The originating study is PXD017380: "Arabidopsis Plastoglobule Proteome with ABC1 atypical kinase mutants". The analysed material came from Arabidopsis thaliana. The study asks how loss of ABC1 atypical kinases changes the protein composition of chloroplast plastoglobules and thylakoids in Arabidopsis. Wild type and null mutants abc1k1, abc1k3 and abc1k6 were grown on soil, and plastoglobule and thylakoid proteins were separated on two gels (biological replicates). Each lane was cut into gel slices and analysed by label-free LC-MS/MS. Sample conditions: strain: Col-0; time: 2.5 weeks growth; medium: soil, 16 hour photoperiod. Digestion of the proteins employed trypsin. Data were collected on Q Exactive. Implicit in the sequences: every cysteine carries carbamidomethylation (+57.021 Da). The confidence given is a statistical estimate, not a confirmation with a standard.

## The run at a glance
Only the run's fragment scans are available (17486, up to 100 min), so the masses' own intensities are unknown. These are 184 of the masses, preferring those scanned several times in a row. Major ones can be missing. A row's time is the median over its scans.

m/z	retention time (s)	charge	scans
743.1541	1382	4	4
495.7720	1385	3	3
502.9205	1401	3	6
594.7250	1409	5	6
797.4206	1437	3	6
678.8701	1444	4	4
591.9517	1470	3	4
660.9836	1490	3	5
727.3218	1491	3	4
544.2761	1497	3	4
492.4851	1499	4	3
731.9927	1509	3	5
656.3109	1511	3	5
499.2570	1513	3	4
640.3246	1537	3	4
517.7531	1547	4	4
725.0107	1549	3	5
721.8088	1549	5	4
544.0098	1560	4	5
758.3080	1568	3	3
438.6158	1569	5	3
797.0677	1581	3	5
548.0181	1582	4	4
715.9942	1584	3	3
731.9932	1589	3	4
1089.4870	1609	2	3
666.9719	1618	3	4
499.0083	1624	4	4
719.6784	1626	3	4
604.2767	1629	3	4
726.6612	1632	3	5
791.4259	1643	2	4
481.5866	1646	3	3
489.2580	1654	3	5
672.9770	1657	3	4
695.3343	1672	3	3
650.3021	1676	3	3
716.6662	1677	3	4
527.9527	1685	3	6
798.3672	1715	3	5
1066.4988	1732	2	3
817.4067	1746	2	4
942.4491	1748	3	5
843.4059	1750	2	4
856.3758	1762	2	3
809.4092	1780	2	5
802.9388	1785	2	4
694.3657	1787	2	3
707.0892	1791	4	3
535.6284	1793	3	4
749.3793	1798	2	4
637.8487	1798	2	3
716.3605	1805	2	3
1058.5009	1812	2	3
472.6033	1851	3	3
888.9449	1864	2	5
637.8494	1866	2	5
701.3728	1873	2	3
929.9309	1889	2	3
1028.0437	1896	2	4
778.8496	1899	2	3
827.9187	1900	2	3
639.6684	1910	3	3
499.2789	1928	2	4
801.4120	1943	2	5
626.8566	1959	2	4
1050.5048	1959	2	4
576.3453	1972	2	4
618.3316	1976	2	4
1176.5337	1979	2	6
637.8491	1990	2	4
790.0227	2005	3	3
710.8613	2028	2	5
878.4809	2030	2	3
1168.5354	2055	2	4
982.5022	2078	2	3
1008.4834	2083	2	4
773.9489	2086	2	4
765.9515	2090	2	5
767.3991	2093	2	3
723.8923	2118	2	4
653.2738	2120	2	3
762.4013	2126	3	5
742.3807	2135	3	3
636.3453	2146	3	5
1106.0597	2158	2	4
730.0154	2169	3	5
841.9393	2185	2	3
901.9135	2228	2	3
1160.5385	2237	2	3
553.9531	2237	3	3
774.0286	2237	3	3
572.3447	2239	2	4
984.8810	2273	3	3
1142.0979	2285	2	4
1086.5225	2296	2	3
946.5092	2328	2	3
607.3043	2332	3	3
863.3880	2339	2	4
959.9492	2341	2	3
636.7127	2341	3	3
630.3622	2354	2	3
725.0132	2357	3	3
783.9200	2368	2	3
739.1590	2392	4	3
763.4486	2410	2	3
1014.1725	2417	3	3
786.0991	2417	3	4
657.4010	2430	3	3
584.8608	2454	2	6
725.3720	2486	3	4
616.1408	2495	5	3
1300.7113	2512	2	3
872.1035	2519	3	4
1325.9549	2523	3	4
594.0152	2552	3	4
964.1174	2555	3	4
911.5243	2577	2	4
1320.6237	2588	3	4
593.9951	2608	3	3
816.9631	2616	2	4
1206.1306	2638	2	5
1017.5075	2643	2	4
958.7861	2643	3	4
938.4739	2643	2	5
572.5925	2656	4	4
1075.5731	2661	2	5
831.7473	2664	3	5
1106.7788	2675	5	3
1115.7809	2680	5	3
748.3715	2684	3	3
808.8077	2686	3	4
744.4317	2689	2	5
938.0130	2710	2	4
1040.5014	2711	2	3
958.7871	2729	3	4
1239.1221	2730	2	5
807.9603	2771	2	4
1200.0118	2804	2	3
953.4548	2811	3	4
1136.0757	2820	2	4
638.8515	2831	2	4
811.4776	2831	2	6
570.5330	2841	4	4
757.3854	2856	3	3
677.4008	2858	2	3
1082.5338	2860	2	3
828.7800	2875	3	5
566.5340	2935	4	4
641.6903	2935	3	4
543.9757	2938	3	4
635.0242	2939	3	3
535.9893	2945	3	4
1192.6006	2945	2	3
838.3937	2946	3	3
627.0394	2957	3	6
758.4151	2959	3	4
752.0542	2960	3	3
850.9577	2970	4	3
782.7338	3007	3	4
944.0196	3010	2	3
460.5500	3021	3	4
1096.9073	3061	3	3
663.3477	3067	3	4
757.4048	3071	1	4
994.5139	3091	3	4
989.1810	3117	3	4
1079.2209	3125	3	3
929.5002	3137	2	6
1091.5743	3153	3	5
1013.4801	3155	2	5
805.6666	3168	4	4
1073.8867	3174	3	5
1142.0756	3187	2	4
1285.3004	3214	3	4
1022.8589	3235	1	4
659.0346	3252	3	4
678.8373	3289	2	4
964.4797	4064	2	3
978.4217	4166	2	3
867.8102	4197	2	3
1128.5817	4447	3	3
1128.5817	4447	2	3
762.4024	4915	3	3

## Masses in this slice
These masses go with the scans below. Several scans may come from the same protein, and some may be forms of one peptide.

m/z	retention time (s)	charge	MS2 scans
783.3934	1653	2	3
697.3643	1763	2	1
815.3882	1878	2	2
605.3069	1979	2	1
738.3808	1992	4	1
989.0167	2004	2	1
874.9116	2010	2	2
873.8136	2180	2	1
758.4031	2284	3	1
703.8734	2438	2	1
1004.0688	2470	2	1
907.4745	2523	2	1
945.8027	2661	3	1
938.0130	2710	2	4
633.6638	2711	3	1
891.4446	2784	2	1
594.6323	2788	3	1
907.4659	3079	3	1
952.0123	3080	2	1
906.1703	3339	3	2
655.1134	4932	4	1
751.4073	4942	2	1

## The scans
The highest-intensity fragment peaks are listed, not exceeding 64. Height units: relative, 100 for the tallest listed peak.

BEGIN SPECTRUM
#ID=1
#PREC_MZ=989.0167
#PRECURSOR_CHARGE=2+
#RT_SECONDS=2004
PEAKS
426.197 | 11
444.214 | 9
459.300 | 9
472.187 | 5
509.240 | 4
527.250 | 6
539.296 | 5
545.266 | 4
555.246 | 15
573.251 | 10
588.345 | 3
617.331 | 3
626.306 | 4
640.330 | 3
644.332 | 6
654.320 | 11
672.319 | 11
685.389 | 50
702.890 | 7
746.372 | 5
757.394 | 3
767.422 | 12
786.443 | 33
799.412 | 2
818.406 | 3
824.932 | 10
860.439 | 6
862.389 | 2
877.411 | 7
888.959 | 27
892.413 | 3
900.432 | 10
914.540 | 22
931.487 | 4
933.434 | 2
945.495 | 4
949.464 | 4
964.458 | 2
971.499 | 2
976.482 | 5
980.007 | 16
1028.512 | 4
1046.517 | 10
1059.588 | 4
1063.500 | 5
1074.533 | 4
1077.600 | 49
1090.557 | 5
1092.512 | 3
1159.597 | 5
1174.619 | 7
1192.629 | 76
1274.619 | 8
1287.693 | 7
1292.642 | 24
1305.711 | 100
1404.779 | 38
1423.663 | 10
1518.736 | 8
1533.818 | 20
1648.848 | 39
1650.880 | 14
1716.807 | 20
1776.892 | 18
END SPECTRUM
Best match: SLGADEVLDYKTPEGAALK 99%
Source protein: Chloroplast envelope quinone oxidoreductase homolog (CEQORH, Q9SV68)
Peak annotations: 1305.711 -> y12; 1192.629 -> y11; 685.389 -> y7; 1077.600 -> y10; 1648.848 -> y15; 1404.779 -> y13; 786.443 -> y8; 888.959 -> y17++; 1292.642 -> b12; 914.540 -> y9; 1533.818 -> y14; 1776.892 -> y17; 980.007 -> precursor-H2O++; 555.246 -> b6-H2O; 767.422 -> y14++; 672.319 -> b7; 426.197 -> b5-H2O; 654.320 -> b7-H2O; 900.432 -> b9; 824.932 -> y15++; 573.251 -> b6; 459.300 -> y5; 444.214 -> b5; 1518.736 -> b14; 1274.619 -> b12-H2O; 1287.693 -> y12-H2O; 702.890 -> y13++; 1174.619 -> y11-H2O; 644.332 -> a7; 860.439 -> y16++; 539.296 -> y10++; 1063.500 -> b10; 945.495 -> y18++; 1059.588 -> y10-H2O; 588.345 -> y6

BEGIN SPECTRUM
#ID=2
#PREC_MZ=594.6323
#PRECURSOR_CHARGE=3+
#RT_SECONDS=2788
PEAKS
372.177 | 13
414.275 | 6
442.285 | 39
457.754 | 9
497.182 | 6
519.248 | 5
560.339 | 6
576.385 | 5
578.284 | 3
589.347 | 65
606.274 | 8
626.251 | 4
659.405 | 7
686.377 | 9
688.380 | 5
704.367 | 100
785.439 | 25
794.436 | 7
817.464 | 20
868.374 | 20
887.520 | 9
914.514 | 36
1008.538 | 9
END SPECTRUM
Best match: IEEFSFDPLDFGIPR 99%
Source protein: Anthranilate phosphoribosyltransferase, chloroplastic (PAT1, Q02166)
Peak annotations: 704.367 -> y6; 589.347 -> y5; 442.285 -> y4; 914.514 -> y8; 868.374 -> b7; 817.464 -> y7; 372.177 -> b3; 457.754 -> y8++; 606.274 -> b5; 519.248 -> b4; 578.284 -> a5

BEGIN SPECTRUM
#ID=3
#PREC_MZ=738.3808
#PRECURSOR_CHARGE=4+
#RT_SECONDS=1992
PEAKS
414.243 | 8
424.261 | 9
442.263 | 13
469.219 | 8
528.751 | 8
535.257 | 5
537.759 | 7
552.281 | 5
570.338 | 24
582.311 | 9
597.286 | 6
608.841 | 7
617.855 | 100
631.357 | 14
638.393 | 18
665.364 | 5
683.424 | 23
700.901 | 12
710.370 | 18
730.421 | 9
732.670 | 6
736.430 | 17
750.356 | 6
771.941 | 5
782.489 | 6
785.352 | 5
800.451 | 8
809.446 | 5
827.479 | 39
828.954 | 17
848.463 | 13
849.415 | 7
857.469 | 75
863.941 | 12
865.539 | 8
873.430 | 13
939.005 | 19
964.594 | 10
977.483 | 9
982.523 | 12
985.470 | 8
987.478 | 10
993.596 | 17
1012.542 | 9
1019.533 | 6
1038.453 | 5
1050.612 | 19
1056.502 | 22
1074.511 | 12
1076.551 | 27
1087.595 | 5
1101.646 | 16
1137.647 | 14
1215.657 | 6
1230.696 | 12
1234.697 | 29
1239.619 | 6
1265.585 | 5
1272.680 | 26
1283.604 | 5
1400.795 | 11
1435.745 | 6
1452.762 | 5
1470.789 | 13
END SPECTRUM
Best match: LM[+15.9949]HALQYNSYGGGAAGLEHVQVPVPTPK 99%
Source protein: Chloroplast envelope quinone oxidoreductase homolog (CEQORH, Q9SV68)
Peak annotations: 857.469 -> y18++; 1056.502 -> b9-H2O; 939.005 -> y19++; 710.370 -> b6; 638.393 -> y6; 736.430 -> y14++; 828.954 -> y17++; 1101.646 -> y10; 848.463 -> y18-H2O++; 873.430 -> b7; 442.263 -> y4; 1230.696 -> y11; 1074.511 -> b9; 700.901 -> y13++; 982.523 -> y20++; 1400.795 -> y13; 987.478 -> b8; 964.594 -> y9; 582.311 -> b5; 424.261 -> y4-H2O; 800.451 -> y16++; 469.219 -> b4; 528.751 -> b9-H2O++; 985.470 -> b19-NH3++; 537.759 -> b9++; 771.941 -> y15++
Likely also present: LEPSGPNVLPLNAR (2+), giving 570.338 -> y5; 683.424 -> y6; 782.489 -> y7; 993.596 -> y9; 1050.612 -> y10; 1137.647 -> y11; 1234.697 -> y12

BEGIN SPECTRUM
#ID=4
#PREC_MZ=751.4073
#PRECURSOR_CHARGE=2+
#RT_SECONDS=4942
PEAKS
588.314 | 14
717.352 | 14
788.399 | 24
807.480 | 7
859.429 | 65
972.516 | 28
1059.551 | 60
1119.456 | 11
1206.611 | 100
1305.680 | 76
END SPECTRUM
Best match: PVVFSLAAEGEAGVR 99%
Source protein: a variant or close relative of Glycolate oxidase 2 (GLO2, Q9LRS0)
Peak annotations: 1206.611 -> y12; 1305.680 -> y13; 859.429 -> y9; 1059.551 -> y11; 972.516 -> y10; 788.399 -> y8; 717.352 -> y7; 588.314 -> y6

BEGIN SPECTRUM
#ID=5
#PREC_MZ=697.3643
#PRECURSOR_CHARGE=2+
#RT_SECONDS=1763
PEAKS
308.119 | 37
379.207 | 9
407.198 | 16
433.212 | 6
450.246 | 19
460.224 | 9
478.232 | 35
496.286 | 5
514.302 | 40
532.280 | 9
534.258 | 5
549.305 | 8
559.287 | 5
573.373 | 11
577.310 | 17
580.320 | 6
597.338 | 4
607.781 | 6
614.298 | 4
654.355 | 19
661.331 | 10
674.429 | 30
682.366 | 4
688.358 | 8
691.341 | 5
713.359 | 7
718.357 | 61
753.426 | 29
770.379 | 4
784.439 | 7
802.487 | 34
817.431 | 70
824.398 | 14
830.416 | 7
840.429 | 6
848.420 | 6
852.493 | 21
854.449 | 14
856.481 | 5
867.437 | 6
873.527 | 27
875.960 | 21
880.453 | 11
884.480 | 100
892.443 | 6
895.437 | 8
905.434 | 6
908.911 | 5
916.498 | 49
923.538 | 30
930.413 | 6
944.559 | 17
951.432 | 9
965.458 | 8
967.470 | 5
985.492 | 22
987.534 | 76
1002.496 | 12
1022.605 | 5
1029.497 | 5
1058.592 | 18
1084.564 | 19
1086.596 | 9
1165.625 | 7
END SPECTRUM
Best match: SGYVAVVGM[+15.9949]PNVGK 99%
Source protein: GTPase ERA-like, chloroplastic (At5g66470, Q8VZ74)
Peak annotations: 987.534 -> y10; 817.431 -> y8; 718.357 -> y7; 916.498 -> y9; 514.302 -> y5; 308.119 -> b3; 478.232 -> b5; 923.538 -> y10-CH4SO; 753.426 -> y8-CH4SO; 852.493 -> y9-CH4SO; 450.246 -> y9-NH3++; 577.310 -> b6; 407.198 -> b4; 661.331 -> y6; 1086.596 -> y11; 460.224 -> b5-H2O; 549.305 -> a6; 688.358 -> precursor-H2O++; 559.287 -> b6-H2O; 1022.605 -> y11-CH4SO; 597.338 -> y6-CH4SO

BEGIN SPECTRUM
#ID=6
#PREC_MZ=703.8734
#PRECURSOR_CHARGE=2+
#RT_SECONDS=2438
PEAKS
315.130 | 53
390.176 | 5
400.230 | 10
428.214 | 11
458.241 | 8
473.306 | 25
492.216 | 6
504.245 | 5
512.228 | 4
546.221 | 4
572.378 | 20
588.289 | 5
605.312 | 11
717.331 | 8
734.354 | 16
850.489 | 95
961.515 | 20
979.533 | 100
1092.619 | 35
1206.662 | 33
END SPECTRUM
Best match: AENLEFMVNLVK 99%
Source protein: Chloroplast envelope quinone oxidoreductase homolog (CEQORH, Q9SV68)
Peak annotations: 979.533 -> y8; 850.489 -> y7; 315.130 -> b3; 1092.619 -> y9; 1206.662 -> y10; 473.306 -> y4; 572.378 -> y5; 961.515 -> y8-H2O; 428.214 -> b4; 458.241 -> int(MVNL); 504.245 -> int(NLEF)

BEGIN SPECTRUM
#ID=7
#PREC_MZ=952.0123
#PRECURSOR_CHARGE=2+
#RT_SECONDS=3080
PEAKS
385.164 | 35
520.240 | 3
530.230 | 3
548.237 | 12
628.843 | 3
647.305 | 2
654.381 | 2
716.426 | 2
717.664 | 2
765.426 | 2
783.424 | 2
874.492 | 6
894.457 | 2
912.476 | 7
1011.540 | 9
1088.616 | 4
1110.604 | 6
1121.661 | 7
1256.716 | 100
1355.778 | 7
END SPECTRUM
Best match: [+27.9949]-QLDYVPATISALEEVVK 35%; alternatively other 65%
Source protein: Glycolate oxidase 2 (GLO2, Q9LRS0) (or a close relative), if the peptide is right
Peak annotations: 1256.716 -> y12; 548.237 -> b4; 1355.778 -> y13; 874.492 -> y8; 1088.616 -> y10; 520.240 -> a4; 530.230 -> b4-H2O; 716.426 -> y6; 647.305 -> b5

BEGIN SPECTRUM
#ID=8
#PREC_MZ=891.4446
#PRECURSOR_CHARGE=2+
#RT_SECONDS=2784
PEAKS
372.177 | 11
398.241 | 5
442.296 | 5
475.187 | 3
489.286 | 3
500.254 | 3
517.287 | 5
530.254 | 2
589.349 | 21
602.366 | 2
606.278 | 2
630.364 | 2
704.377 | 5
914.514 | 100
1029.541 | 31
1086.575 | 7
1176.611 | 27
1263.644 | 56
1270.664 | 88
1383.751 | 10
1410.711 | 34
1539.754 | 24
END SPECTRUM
Same neutral mass as scan 2, in a different charge state and at about the same time. The peaks in common include that scan's b3, b5, y5, y6 and y8.
Best match: IEEFSFDPLDFGIPR 99%
Source protein: Anthranilate phosphoribosyltransferase, chloroplastic (PAT1, Q02166)
Peak annotations: 914.514 -> y8; 1263.644 -> y11; 1410.711 -> y12; 1029.541 -> y9; 1176.611 -> y10; 1539.754 -> y13; 589.349 -> y5; 372.177 -> b3; 704.377 -> y6; 606.278 -> b5
Likely also present: ANVLLPSPGFPWDLVR (2+), giving 398.241 -> b4; 1086.575 -> y9; 1270.664 -> y11; 1383.751 -> y12

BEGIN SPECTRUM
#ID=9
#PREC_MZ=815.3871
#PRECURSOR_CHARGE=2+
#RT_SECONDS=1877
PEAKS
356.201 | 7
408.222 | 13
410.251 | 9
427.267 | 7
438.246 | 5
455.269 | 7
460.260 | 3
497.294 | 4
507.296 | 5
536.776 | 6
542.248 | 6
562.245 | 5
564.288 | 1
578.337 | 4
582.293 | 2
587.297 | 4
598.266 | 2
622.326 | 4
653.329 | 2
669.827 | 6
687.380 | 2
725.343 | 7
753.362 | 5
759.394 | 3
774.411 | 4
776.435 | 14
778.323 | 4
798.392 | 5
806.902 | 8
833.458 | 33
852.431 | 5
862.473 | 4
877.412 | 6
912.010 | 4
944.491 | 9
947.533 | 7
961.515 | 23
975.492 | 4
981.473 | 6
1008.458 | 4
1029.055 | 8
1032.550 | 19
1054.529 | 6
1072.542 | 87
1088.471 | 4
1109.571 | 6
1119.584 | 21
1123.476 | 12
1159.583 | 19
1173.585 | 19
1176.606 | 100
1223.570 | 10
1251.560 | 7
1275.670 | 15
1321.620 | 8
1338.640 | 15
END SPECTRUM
Best match: YQNDKEVMDVFNK 99%
Source protein: Protein TIC 40, chloroplastic (TIC40, Q9FMD5)
Peak annotations: 1338.640 -> y11; 408.222 -> y3; 1123.476 -> b9; 1321.620 -> y11-NH3; 725.343 -> y12-NH3++; 1109.571 -> y9; 981.473 -> y8; 877.412 -> b7; 669.827 -> y11++; 562.245 -> b9++; 852.431 -> y7; 753.362 -> y6; 507.296 -> y4; 1008.458 -> b8; 778.323 -> b6; 622.326 -> y5

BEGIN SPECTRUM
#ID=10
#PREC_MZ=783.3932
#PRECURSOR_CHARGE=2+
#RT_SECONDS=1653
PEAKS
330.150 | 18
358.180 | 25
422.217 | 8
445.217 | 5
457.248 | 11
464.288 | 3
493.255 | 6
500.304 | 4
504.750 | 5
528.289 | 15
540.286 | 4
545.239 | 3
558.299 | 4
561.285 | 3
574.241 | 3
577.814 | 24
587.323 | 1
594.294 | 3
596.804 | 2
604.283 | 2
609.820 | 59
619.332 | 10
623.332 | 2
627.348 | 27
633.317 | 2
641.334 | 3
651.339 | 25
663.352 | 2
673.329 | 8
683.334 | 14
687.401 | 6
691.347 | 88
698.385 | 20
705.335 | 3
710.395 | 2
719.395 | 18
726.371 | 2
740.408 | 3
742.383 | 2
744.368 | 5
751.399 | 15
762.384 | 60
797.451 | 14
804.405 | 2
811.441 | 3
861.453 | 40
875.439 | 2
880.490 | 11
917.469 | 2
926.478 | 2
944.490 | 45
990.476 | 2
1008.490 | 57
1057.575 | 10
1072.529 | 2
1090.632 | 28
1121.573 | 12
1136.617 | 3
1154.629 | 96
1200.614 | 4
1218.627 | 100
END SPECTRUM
Best match: ISMPIM[+31.9898]VAPTAM[+15.9949]QK 30%; alternatively ISM[+31.9898]PIMVAPTAM[+15.9949]QK 5%; alternatively other 65%
Too few site-determining ions to place the modification firmly.
Source protein: a variant or close relative of Glycolate oxidase 2 (GLO2, Q9LRS0), if the peptide is right
Peak annotations for the leading candidate: 691.347 -> y6; 762.384 -> y7; 861.453 -> y8; 627.348 -> y6-CH4SO; 651.339 -> y12-CH4SO++; 698.385 -> y7-CH4SO; 751.399 -> precursor-CH4SO++; 797.451 -> y8-CH4SO; 683.334 -> y12++; 744.368 -> y7-H2O; 594.294 -> y5; 641.334 -> int(PIM[+31.9898]VAP); 545.239 -> int(PTAM[+15.9949]Q); 705.335 -> b6; 804.405 -> b7; 875.439 -> b8

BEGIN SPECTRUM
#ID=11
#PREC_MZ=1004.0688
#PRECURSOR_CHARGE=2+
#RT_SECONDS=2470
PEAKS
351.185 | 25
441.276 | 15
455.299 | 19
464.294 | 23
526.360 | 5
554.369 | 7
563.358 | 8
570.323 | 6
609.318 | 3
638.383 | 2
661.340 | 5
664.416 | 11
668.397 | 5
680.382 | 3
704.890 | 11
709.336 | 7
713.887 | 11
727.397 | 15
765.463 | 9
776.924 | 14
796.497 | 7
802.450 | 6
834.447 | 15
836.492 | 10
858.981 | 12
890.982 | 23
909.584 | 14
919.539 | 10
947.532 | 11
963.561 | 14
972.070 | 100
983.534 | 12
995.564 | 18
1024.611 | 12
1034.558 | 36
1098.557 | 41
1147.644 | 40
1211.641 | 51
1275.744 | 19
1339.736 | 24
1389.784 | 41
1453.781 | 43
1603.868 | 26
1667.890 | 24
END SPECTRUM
Best match: ILIDVNKIDM[+15.9949]ATTVLGFK 99%
Source protein: Glycolate oxidase 2 (GLO2, Q9LRS0)
Peak annotations: 972.070 -> precursor-CH4SO++; 1211.641 -> y11; 1453.781 -> y13; 1098.557 -> y10; 1389.784 -> y13-CH4SO; 1147.644 -> y11-CH4SO; 1034.558 -> y10-CH4SO; 1603.868 -> y15-CH4SO; 1667.890 -> y15; 1339.736 -> y12; 464.294 -> y4; 890.982 -> y16++; 455.299 -> int(VNKI); 1275.744 -> y12-CH4SO; 995.564 -> precursor-NH3++; 834.447 -> y15++; 441.276 -> int(LIDV); 727.397 -> y13++; 776.924 -> y14++; 909.584 -> b8; 858.981 -> y16-CH4SO++; 983.534 -> y9; 1024.611 -> b9; 713.887 -> b13-H2O++; 664.416 -> y6; 947.532 -> y17++; 836.492 -> y8; 765.463 -> y7; 563.358 -> y5; 554.369 -> b5; 796.497 -> b7; 526.360 -> a5; 668.397 -> b6

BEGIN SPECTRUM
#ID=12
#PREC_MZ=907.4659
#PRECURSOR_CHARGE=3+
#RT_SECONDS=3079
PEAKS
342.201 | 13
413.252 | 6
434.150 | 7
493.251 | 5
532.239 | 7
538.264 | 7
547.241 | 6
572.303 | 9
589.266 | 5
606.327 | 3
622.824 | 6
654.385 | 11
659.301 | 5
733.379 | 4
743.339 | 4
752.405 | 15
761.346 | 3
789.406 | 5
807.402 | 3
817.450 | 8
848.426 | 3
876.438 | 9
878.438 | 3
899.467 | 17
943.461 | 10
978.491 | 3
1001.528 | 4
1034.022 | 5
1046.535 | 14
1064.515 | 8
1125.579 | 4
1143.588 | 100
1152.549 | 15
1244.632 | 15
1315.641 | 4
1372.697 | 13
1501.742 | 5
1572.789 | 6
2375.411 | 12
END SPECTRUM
Best match: DLLAQLYPSFAEGATPFFTLNW[+3.9949]SK 85%; alternatively other 15%
Source protein: Photosystem I P700 chlorophyll a apoprotein A1 (psaA, P56766)
Peak annotations: 1143.588 -> y9; 899.467 -> y7; 1244.632 -> y10; 752.405 -> y6; 1046.535 -> y8; 342.201 -> b3; 1372.697 -> y12; 654.385 -> b6; 943.461 -> y17-H2O++; 572.303 -> y9++; 817.450 -> b7; 538.264 -> y4; 622.824 -> y10++; 1572.789 -> y14; 1501.742 -> y13; 493.251 -> int(TPFF); 589.266 -> int(PSFAEG); 1125.579 -> y9-H2O; 1001.528 -> b9; 606.327 -> int(PFFTL)

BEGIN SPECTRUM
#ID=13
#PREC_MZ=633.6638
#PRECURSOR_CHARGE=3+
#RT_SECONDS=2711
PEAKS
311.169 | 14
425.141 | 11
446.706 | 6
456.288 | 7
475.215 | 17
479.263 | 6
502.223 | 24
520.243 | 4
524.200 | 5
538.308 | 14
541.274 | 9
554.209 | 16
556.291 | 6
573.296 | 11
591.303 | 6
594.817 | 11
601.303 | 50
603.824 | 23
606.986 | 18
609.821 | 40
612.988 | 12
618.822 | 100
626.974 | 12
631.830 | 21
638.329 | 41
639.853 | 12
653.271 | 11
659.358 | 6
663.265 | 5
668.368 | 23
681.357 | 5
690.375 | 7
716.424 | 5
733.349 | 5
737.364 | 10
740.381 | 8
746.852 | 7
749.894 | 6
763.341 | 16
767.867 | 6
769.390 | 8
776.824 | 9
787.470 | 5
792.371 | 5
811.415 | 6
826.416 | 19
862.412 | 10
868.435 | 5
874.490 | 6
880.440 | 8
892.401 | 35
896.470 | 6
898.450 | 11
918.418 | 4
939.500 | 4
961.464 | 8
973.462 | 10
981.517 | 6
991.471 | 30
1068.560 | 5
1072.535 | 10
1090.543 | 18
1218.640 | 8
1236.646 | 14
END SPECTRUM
Best match: QLDYVPATISALEEVVK, carrying an aluminium ion in place of three protons (+23.958 Da) at an undetermined site 40%; alternatively other 60%
Source protein: Glycolate oxidase 2 (GLO2, Q9LRS0) (or a close relative), if the peptide is right
Peak annotations: 601.303 -> b5-H2O; 631.830 -> y12-H2O++; 898.450 -> y8; 880.440 -> y8-H2O; 769.390 -> b7-H2O; 740.381 -> y6; 456.288 -> y4-H2O; 690.375 -> y13++; 811.415 -> y7; 520.243 -> b4

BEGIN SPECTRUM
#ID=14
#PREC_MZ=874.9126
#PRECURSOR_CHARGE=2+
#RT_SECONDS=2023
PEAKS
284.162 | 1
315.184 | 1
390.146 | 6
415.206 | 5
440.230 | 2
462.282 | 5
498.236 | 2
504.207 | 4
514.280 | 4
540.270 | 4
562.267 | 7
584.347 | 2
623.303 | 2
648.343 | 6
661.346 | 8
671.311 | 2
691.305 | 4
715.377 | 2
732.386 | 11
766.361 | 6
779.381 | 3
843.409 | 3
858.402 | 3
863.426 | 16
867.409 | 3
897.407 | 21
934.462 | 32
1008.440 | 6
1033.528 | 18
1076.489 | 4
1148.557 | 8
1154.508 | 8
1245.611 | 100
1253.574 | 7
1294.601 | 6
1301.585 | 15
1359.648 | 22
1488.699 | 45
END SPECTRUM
Best match: IM[+15.9949]ENPDVAMAFQNPR 99%
Source protein: Protein TIC 40, chloroplastic (TIC40, Q9FMD5)
Peak annotations: 1245.611 -> y11; 1488.699 -> y13; 934.462 -> y8; 1359.648 -> y12; 1033.528 -> y9; 863.426 -> y7; 732.386 -> y6; 1148.557 -> y10; 661.346 -> y5; 504.207 -> b4; 514.280 -> y4; 623.303 -> y11++

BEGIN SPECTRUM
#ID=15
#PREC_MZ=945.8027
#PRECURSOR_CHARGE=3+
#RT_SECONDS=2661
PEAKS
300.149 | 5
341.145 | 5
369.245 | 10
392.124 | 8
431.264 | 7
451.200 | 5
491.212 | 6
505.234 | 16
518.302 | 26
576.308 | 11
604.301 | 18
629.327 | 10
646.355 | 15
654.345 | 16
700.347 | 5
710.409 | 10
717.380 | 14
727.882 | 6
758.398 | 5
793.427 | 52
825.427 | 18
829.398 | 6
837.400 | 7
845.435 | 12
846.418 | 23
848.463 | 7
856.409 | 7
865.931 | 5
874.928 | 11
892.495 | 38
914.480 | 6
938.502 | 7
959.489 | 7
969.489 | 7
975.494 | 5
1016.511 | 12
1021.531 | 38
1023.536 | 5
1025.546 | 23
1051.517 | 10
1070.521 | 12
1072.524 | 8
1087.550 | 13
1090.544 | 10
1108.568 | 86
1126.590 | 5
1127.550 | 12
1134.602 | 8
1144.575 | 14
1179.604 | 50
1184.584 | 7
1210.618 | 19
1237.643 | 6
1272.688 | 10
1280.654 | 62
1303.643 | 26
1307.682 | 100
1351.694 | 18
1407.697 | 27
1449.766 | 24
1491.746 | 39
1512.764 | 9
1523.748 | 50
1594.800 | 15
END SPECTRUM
Best match: LFEDVLQNGAGPAN[+0.9840]GATASEVFQSLGGGK 95%
Source protein: Protein TIC 40, chloroplastic (TIC40, Q9FMD5)
Peak annotations: 1108.568 -> y11; 1280.654 -> y13; 793.427 -> y8; 1523.748 -> y16; 1179.604 -> y12; 892.495 -> y9; 1021.531 -> y10; 518.302 -> y6; 846.418 -> y18++; 604.301 -> b5; 1351.694 -> y14; 505.234 -> b4; 646.355 -> y7; 1594.800 -> y17; 1144.575 -> b11; 717.380 -> b6; 1087.550 -> b10; 1070.521 -> b10-NH3; 1127.550 -> b11-NH3; 845.435 -> b7; 1016.511 -> b9; 576.308 -> a5; 874.928 -> y19++; 1090.544 -> y11-H2O; 629.327 -> y7-NH3; 959.489 -> b8; 431.264 -> y5; 865.931 -> y19-H2O++; 341.145 -> int(GPAN[+0.9840])

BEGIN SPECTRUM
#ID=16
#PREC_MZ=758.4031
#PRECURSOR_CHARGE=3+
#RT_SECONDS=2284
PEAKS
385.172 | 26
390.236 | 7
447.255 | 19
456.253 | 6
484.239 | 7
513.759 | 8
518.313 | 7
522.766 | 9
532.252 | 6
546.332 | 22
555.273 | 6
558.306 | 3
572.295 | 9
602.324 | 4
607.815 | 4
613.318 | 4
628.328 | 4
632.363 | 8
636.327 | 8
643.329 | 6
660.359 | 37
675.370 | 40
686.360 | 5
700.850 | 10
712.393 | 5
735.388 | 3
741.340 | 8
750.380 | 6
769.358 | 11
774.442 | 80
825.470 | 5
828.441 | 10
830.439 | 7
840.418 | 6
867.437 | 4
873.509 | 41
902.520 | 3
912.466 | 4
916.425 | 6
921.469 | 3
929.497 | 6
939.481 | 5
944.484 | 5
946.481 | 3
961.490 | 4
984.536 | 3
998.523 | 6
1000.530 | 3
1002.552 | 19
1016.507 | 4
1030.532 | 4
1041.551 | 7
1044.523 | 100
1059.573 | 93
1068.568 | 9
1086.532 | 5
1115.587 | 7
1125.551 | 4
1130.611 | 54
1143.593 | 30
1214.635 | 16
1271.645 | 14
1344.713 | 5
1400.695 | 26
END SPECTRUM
Best match: K[+14.0157]FPCIPATDVAGEVVEVGSGVK 85%; alternatively other 15%
Source protein: Chloroplast envelope quinone oxidoreductase homolog (CEQORH, Q9SV68)
Peak annotations: 1044.523 -> b9; 1059.573 -> y11; 774.442 -> y8; 1130.611 -> y12; 873.509 -> y9; 675.370 -> y7; 660.359 -> b5; 1143.593 -> b10; 385.172 -> int(PATD); 1400.695 -> b13; 546.332 -> y6; 1002.552 -> y10; 447.255 -> y5; 1214.635 -> b11; 1271.645 -> b12; 700.850 -> b13++; 828.441 -> b7; 522.766 -> b9++; 572.295 -> b10++; 513.759 -> b9-H2O++; 632.363 -> a5; 636.327 -> b12++; 390.236 -> y4; 484.239 -> int(PATDV); 1041.551 -> y11-H2O; 643.329 -> b5-NH3; 456.253 -> b8-H2O++; 929.497 -> b8; 750.380 -> b14++; 1344.713 -> y14; 607.815 -> b11++; 912.466 -> b8-NH3; 984.536 -> y10-H2O

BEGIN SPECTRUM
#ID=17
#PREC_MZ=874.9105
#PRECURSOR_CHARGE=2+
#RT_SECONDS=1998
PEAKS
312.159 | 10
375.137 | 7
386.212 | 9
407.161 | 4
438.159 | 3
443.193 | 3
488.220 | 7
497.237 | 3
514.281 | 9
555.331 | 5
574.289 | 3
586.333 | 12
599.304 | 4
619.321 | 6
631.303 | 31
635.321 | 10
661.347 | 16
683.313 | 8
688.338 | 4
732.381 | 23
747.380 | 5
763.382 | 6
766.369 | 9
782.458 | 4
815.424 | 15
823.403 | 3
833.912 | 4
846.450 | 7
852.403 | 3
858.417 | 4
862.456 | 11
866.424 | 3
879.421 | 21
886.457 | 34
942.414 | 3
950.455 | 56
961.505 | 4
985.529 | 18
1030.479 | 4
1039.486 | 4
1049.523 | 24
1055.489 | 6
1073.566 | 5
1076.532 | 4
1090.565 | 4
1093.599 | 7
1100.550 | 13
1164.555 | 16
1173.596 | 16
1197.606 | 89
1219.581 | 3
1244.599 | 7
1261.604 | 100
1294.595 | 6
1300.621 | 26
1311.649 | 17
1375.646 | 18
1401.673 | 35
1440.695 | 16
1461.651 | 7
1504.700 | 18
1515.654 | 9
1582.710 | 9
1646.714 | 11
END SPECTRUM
Same precursor as scan 14 and at about the same time. A modification may sit on another residue here, which would move the fragments between the two sites. The peaks in common include that scan's y4, y5 and y6.
Best match: IMENPDVAM[+15.9949]AFQNPR 99%
Source protein: Protein TIC 40, chloroplastic (TIC40, Q9FMD5)
Peak annotations: 1261.604 -> y11; 1197.606 -> y11-CH4SO; 950.455 -> y8; 886.457 -> y8-CH4SO; 631.303 -> y11++; 1049.523 -> y9; 732.381 -> y6; 879.421 -> y7; 985.529 -> y9-CH4SO; 1504.700 -> y13; 1375.646 -> y12; 1311.649 -> y12-CH4SO; 661.347 -> y5; 1440.695 -> y13-CH4SO; 1164.555 -> y10; 815.424 -> y7-CH4SO; 1100.550 -> y10-CH4SO; 312.159 -> int(PDV); 386.212 -> y3; 514.281 -> y4; 375.137 -> int(MEN); 488.220 -> b4; 599.304 -> y11-CH4SO++; 688.338 -> y12++; 852.403 -> b8-H2O

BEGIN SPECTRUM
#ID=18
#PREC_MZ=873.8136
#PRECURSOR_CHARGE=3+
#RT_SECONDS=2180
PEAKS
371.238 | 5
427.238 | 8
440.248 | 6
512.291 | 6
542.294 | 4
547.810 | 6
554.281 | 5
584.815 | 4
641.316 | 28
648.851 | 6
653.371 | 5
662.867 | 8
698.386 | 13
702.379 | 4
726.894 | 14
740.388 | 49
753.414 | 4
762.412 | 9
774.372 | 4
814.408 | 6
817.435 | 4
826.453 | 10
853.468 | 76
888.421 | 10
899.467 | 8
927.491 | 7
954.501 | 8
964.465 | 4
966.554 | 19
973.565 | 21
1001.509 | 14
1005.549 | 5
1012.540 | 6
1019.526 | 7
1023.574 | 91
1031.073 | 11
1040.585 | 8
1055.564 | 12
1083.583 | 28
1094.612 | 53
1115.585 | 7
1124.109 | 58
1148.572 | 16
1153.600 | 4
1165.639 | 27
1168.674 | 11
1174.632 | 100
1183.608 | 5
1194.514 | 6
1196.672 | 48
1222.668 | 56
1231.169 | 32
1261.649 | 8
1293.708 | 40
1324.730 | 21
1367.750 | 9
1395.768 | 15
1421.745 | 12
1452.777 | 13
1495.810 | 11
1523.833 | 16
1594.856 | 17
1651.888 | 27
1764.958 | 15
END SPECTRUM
Best match: GVLTGEDARIAIQAGAAGIIVSNHGAR with an M+2 precursor 99%
Source protein: Glycolate oxidase 2 (GLO2, Q9LRS0) (or a close relative)
Peak annotations: 1174.632 -> y24++; 1023.574 -> y10; 853.468 -> y8; 1124.109 -> y23++; 1222.668 -> y13; 1094.612 -> y11; 740.388 -> y7; 1196.672 -> b12; 1293.708 -> y14; 1231.169 -> y25++; 1083.583 -> b11; 641.316 -> y6; 1165.639 -> y12; 1651.888 -> b18; 1324.730 -> b13; 973.565 -> y20++; 966.554 -> y9; 1594.856 -> b17; 1523.833 -> b16; 1395.768 -> b14; 1764.958 -> b19; 726.894 -> b15++; 1452.777 -> b15; 698.386 -> b14++; 1031.073 -> y21++; 1168.674 -> a12; 826.453 -> b18++; 762.412 -> b16++; 662.867 -> b13++; 899.467 -> b9; 427.238 -> y8++; 1115.585 -> y23-NH3++; 512.291 -> y10++; 547.810 -> y11++; 1012.540 -> b10; 1005.549 -> y10-H2O; 554.281 -> y5; 753.414 -> b16-H2O++; 702.379 -> y15-H2O++; 542.294 -> b11++; 817.435 -> b18-H2O++

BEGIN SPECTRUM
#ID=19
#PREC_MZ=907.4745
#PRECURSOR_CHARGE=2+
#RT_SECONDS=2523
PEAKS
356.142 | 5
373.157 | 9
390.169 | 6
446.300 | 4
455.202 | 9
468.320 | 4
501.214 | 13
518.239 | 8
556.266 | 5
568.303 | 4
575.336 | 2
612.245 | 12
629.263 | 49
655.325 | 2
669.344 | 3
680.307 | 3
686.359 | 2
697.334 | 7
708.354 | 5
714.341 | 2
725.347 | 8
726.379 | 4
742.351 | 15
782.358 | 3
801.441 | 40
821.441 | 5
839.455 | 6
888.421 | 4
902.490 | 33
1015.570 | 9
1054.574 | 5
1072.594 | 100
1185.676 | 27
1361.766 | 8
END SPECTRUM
Best match: [-17.0265]-QQFNQIGLTPEEVISK 99%
Source protein: Protein TIC 40, chloroplastic (TIC40, Q9FMD5)
Peak annotations: 1072.594 -> y10; 629.263 -> b5; 801.441 -> y7; 902.490 -> y8; 1185.676 -> y11; 742.351 -> b6; 501.214 -> b4; 612.245 -> b5-NH3; 1015.570 -> y9; 518.239 -> int(QFNQ); 1054.574 -> y10-H2O; 446.300 -> y4; 568.303 -> int(PEEVI); 782.358 -> b7-NH3; 575.336 -> y5

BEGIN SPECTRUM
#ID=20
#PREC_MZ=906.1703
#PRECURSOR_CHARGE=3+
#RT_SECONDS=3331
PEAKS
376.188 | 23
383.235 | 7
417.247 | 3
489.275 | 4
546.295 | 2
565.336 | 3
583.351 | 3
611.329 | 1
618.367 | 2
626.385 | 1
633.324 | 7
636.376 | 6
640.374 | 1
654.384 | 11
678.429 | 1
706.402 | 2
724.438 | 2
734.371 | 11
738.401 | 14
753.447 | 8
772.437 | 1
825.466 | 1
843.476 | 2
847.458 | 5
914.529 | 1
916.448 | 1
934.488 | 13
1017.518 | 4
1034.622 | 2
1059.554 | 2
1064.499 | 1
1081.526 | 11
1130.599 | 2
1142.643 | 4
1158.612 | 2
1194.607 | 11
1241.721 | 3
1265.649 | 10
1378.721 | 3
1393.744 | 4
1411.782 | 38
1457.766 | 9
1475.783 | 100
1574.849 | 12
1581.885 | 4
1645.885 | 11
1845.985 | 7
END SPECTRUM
Best match: DLFLPSVVSLAVPLALM[+15.9949]SLTSEVNGK 99%
Source protein: Sodium/proton antiporter 1 (NHD1, Q9LT68)
Peak annotations: 1475.783 -> y14; 1411.782 -> y14-CH4SO; 376.188 -> b3; 738.401 -> y14++; 934.488 -> y9; 1574.849 -> y15; 1081.526 -> y10; 734.371 -> y7; 1645.885 -> y16; 1194.607 -> y11; 1265.649 -> y12; 1457.766 -> y14-H2O; 1845.985 -> y18; 633.324 -> y6; 847.458 -> y8; 1142.643 -> b11; 1581.885 -> y16-CH4SO; 489.275 -> b4; 1241.721 -> b12; 583.351 -> int(PSVVSL); 1378.721 -> y13; 417.247 -> y4; 546.295 -> y5; 772.437 -> b7; 1064.499 -> y10-NH3

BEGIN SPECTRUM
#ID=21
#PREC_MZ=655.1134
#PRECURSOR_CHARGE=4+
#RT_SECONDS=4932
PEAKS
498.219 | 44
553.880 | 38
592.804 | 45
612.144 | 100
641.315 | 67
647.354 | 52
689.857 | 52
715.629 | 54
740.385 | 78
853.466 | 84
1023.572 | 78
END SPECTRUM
Best match: GVLTGEDARIAIQAGAAGIIVSNHGAR 60%; alternatively other 40%
Source protein: Glycolate oxidase 2 (GLO2, Q9LRS0) (or a close relative), if the peptide is right
Peak annotations: 853.466 -> y8; 1023.572 -> y10; 740.385 -> y7; 641.315 -> y6; 647.354 -> y14++

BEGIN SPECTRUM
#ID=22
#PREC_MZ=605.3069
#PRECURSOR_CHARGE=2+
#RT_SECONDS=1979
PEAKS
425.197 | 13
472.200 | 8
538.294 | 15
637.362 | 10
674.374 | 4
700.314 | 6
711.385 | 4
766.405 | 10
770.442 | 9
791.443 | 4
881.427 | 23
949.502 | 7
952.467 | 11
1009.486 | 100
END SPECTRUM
Relative to scan 1, this peptide measures about 767.42 Da lighter. Shifted by that mass: scan 1's y12 to 538.294 (y4 here), y13 to 637.362 (y5 here), y14 to 766.405 (y6 here), y15 to 881.427 (y7 here), y17 to 1009.486 (y9 here).
Best match: SLGADEVLDYK 99%
Source protein: Chloroplast envelope quinone oxidoreductase homolog (CEQORH, Q9SV68)
Peak annotations: 1009.486 -> y9; 881.427 -> y7; 538.294 -> y4; 425.197 -> y3; 952.467 -> y8; 637.362 -> y5; 766.405 -> y6

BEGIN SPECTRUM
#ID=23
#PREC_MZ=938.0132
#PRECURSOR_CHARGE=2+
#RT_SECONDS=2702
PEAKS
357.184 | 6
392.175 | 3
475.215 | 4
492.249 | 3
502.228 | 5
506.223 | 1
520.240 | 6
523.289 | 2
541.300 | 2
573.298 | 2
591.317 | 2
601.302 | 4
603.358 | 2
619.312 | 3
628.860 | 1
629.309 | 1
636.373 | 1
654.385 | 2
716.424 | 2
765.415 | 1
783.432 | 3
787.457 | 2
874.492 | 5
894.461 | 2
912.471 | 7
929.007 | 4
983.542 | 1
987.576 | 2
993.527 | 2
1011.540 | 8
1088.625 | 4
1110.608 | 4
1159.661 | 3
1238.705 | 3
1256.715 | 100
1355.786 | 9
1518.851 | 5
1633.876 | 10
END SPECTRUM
Best match: QLDYVPATISALEEVVK 99%
Source protein: Glycolate oxidase 2 (GLO2, Q9LRS0) (or a close relative)
Peak annotations: 1256.715 -> y12; 1633.876 -> y15; 1355.786 -> y13; 520.240 -> b4; 874.492 -> y8; 1518.851 -> y14; 502.228 -> b4-H2O; 601.302 -> b5-H2O; 929.007 -> precursor-H2O++; 1088.625 -> y10; 492.249 -> a4; 1159.661 -> y11; 1238.705 -> y12-H2O; 619.312 -> b5; 987.576 -> y9; 591.317 -> a5; 716.424 -> y6; 541.300 -> int(PATISA); 787.457 -> y7; 628.860 -> y12++

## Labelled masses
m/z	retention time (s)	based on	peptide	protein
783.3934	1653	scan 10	ISMPIM[+31.9898]VAPTAM[+15.9949]QK (only a guess)	a variant or close relative of GLO2, if the peptide is right
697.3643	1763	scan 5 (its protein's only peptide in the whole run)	SGYVAVVGM[+15.9949]PNVGK	At5g66470 (rests on one peptide)
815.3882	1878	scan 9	YQNDKEVMDVFNK	TIC40
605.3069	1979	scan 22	SLGADEVLDYK	CEQORH
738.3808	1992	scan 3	LM[+15.9949]HALQYNSYGGGAAGLEHVQVPVPTPK	CEQORH
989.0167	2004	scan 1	SLGADEVLDYKTPEGAALK	CEQORH
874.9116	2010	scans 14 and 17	IMENPDVAM[+15.9949]AFQNPR	TIC40
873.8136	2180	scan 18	GVLTGEDARIAIQAGAAGIIVSNHGAR with an M+2 precursor	GLO2 (or a close relative)
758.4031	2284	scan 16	K[+14.0157]FPCIPATDVAGEVVEVGSGVK	CEQORH
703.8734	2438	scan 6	AENLEFMVNLVK	CEQORH
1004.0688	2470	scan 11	ILIDVNKIDM[+15.9949]ATTVLGFK	GLO2
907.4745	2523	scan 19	[-17.0265]-QQFNQIGLTPEEVISK	TIC40
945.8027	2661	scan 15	LFEDVLQNGAGPAN[+0.9840]GATASEVFQSLGGGK	TIC40
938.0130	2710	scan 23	QLDYVPATISALEEVVK	GLO2 (or a close relative)
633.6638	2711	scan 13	QLDYVPATISALEEVVK with an aluminium ion in place of three protons (+23.958 Da); the site is not settled (only a guess)	GLO2 (or a close relative), if the peptide is right
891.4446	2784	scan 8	IEEFSFDPLDFGIPR	PAT1
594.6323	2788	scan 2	IEEFSFDPLDFGIPR	PAT1
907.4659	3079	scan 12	DLLAQLYPSFAEGATPFFTLNW[+3.9949]SK	psaA
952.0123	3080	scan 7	[+27.9949]-QLDYVPATISALEEVVK (only a guess)	GLO2 (or a close relative), if the peptide is right
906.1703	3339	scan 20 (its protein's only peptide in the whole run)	DLFLPSVVSLAVPLALM[+15.9949]SLTSEVNGK	NHD1 (rests on one peptide)
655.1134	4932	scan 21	GVLTGEDARIAIQAGAAGIIVSNHGAR (uncertain)	GLO2 (or a close relative), if the peptide is right
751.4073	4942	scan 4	PVVFSLAAEGEAGVR	a variant or close relative of GLO2

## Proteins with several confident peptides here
- Scans 1, 3, 6, 16 and 22: 5 peptides of Chloroplast envelope quinone oxidoreductase homolog (CEQORH, Q9SV68). These scans cover residues 5-32, 64-85, 197-215 and 281-292 of its 329 residues.
- Scans 4, 11, 18 and 23: 4 peptides of Glycolate oxidase 2 (GLO2, Q9LRS0) or of its close relatives. Scans 7, 10, 13 and 21 may belong here too.
- Scans 9, 14, 15, 17 and 19: 4 peptides of Protein TIC 40, chloroplastic (TIC40, Q9FMD5). These scans cover residues 266-294, 377-407 and 425-437 of its 447 residues.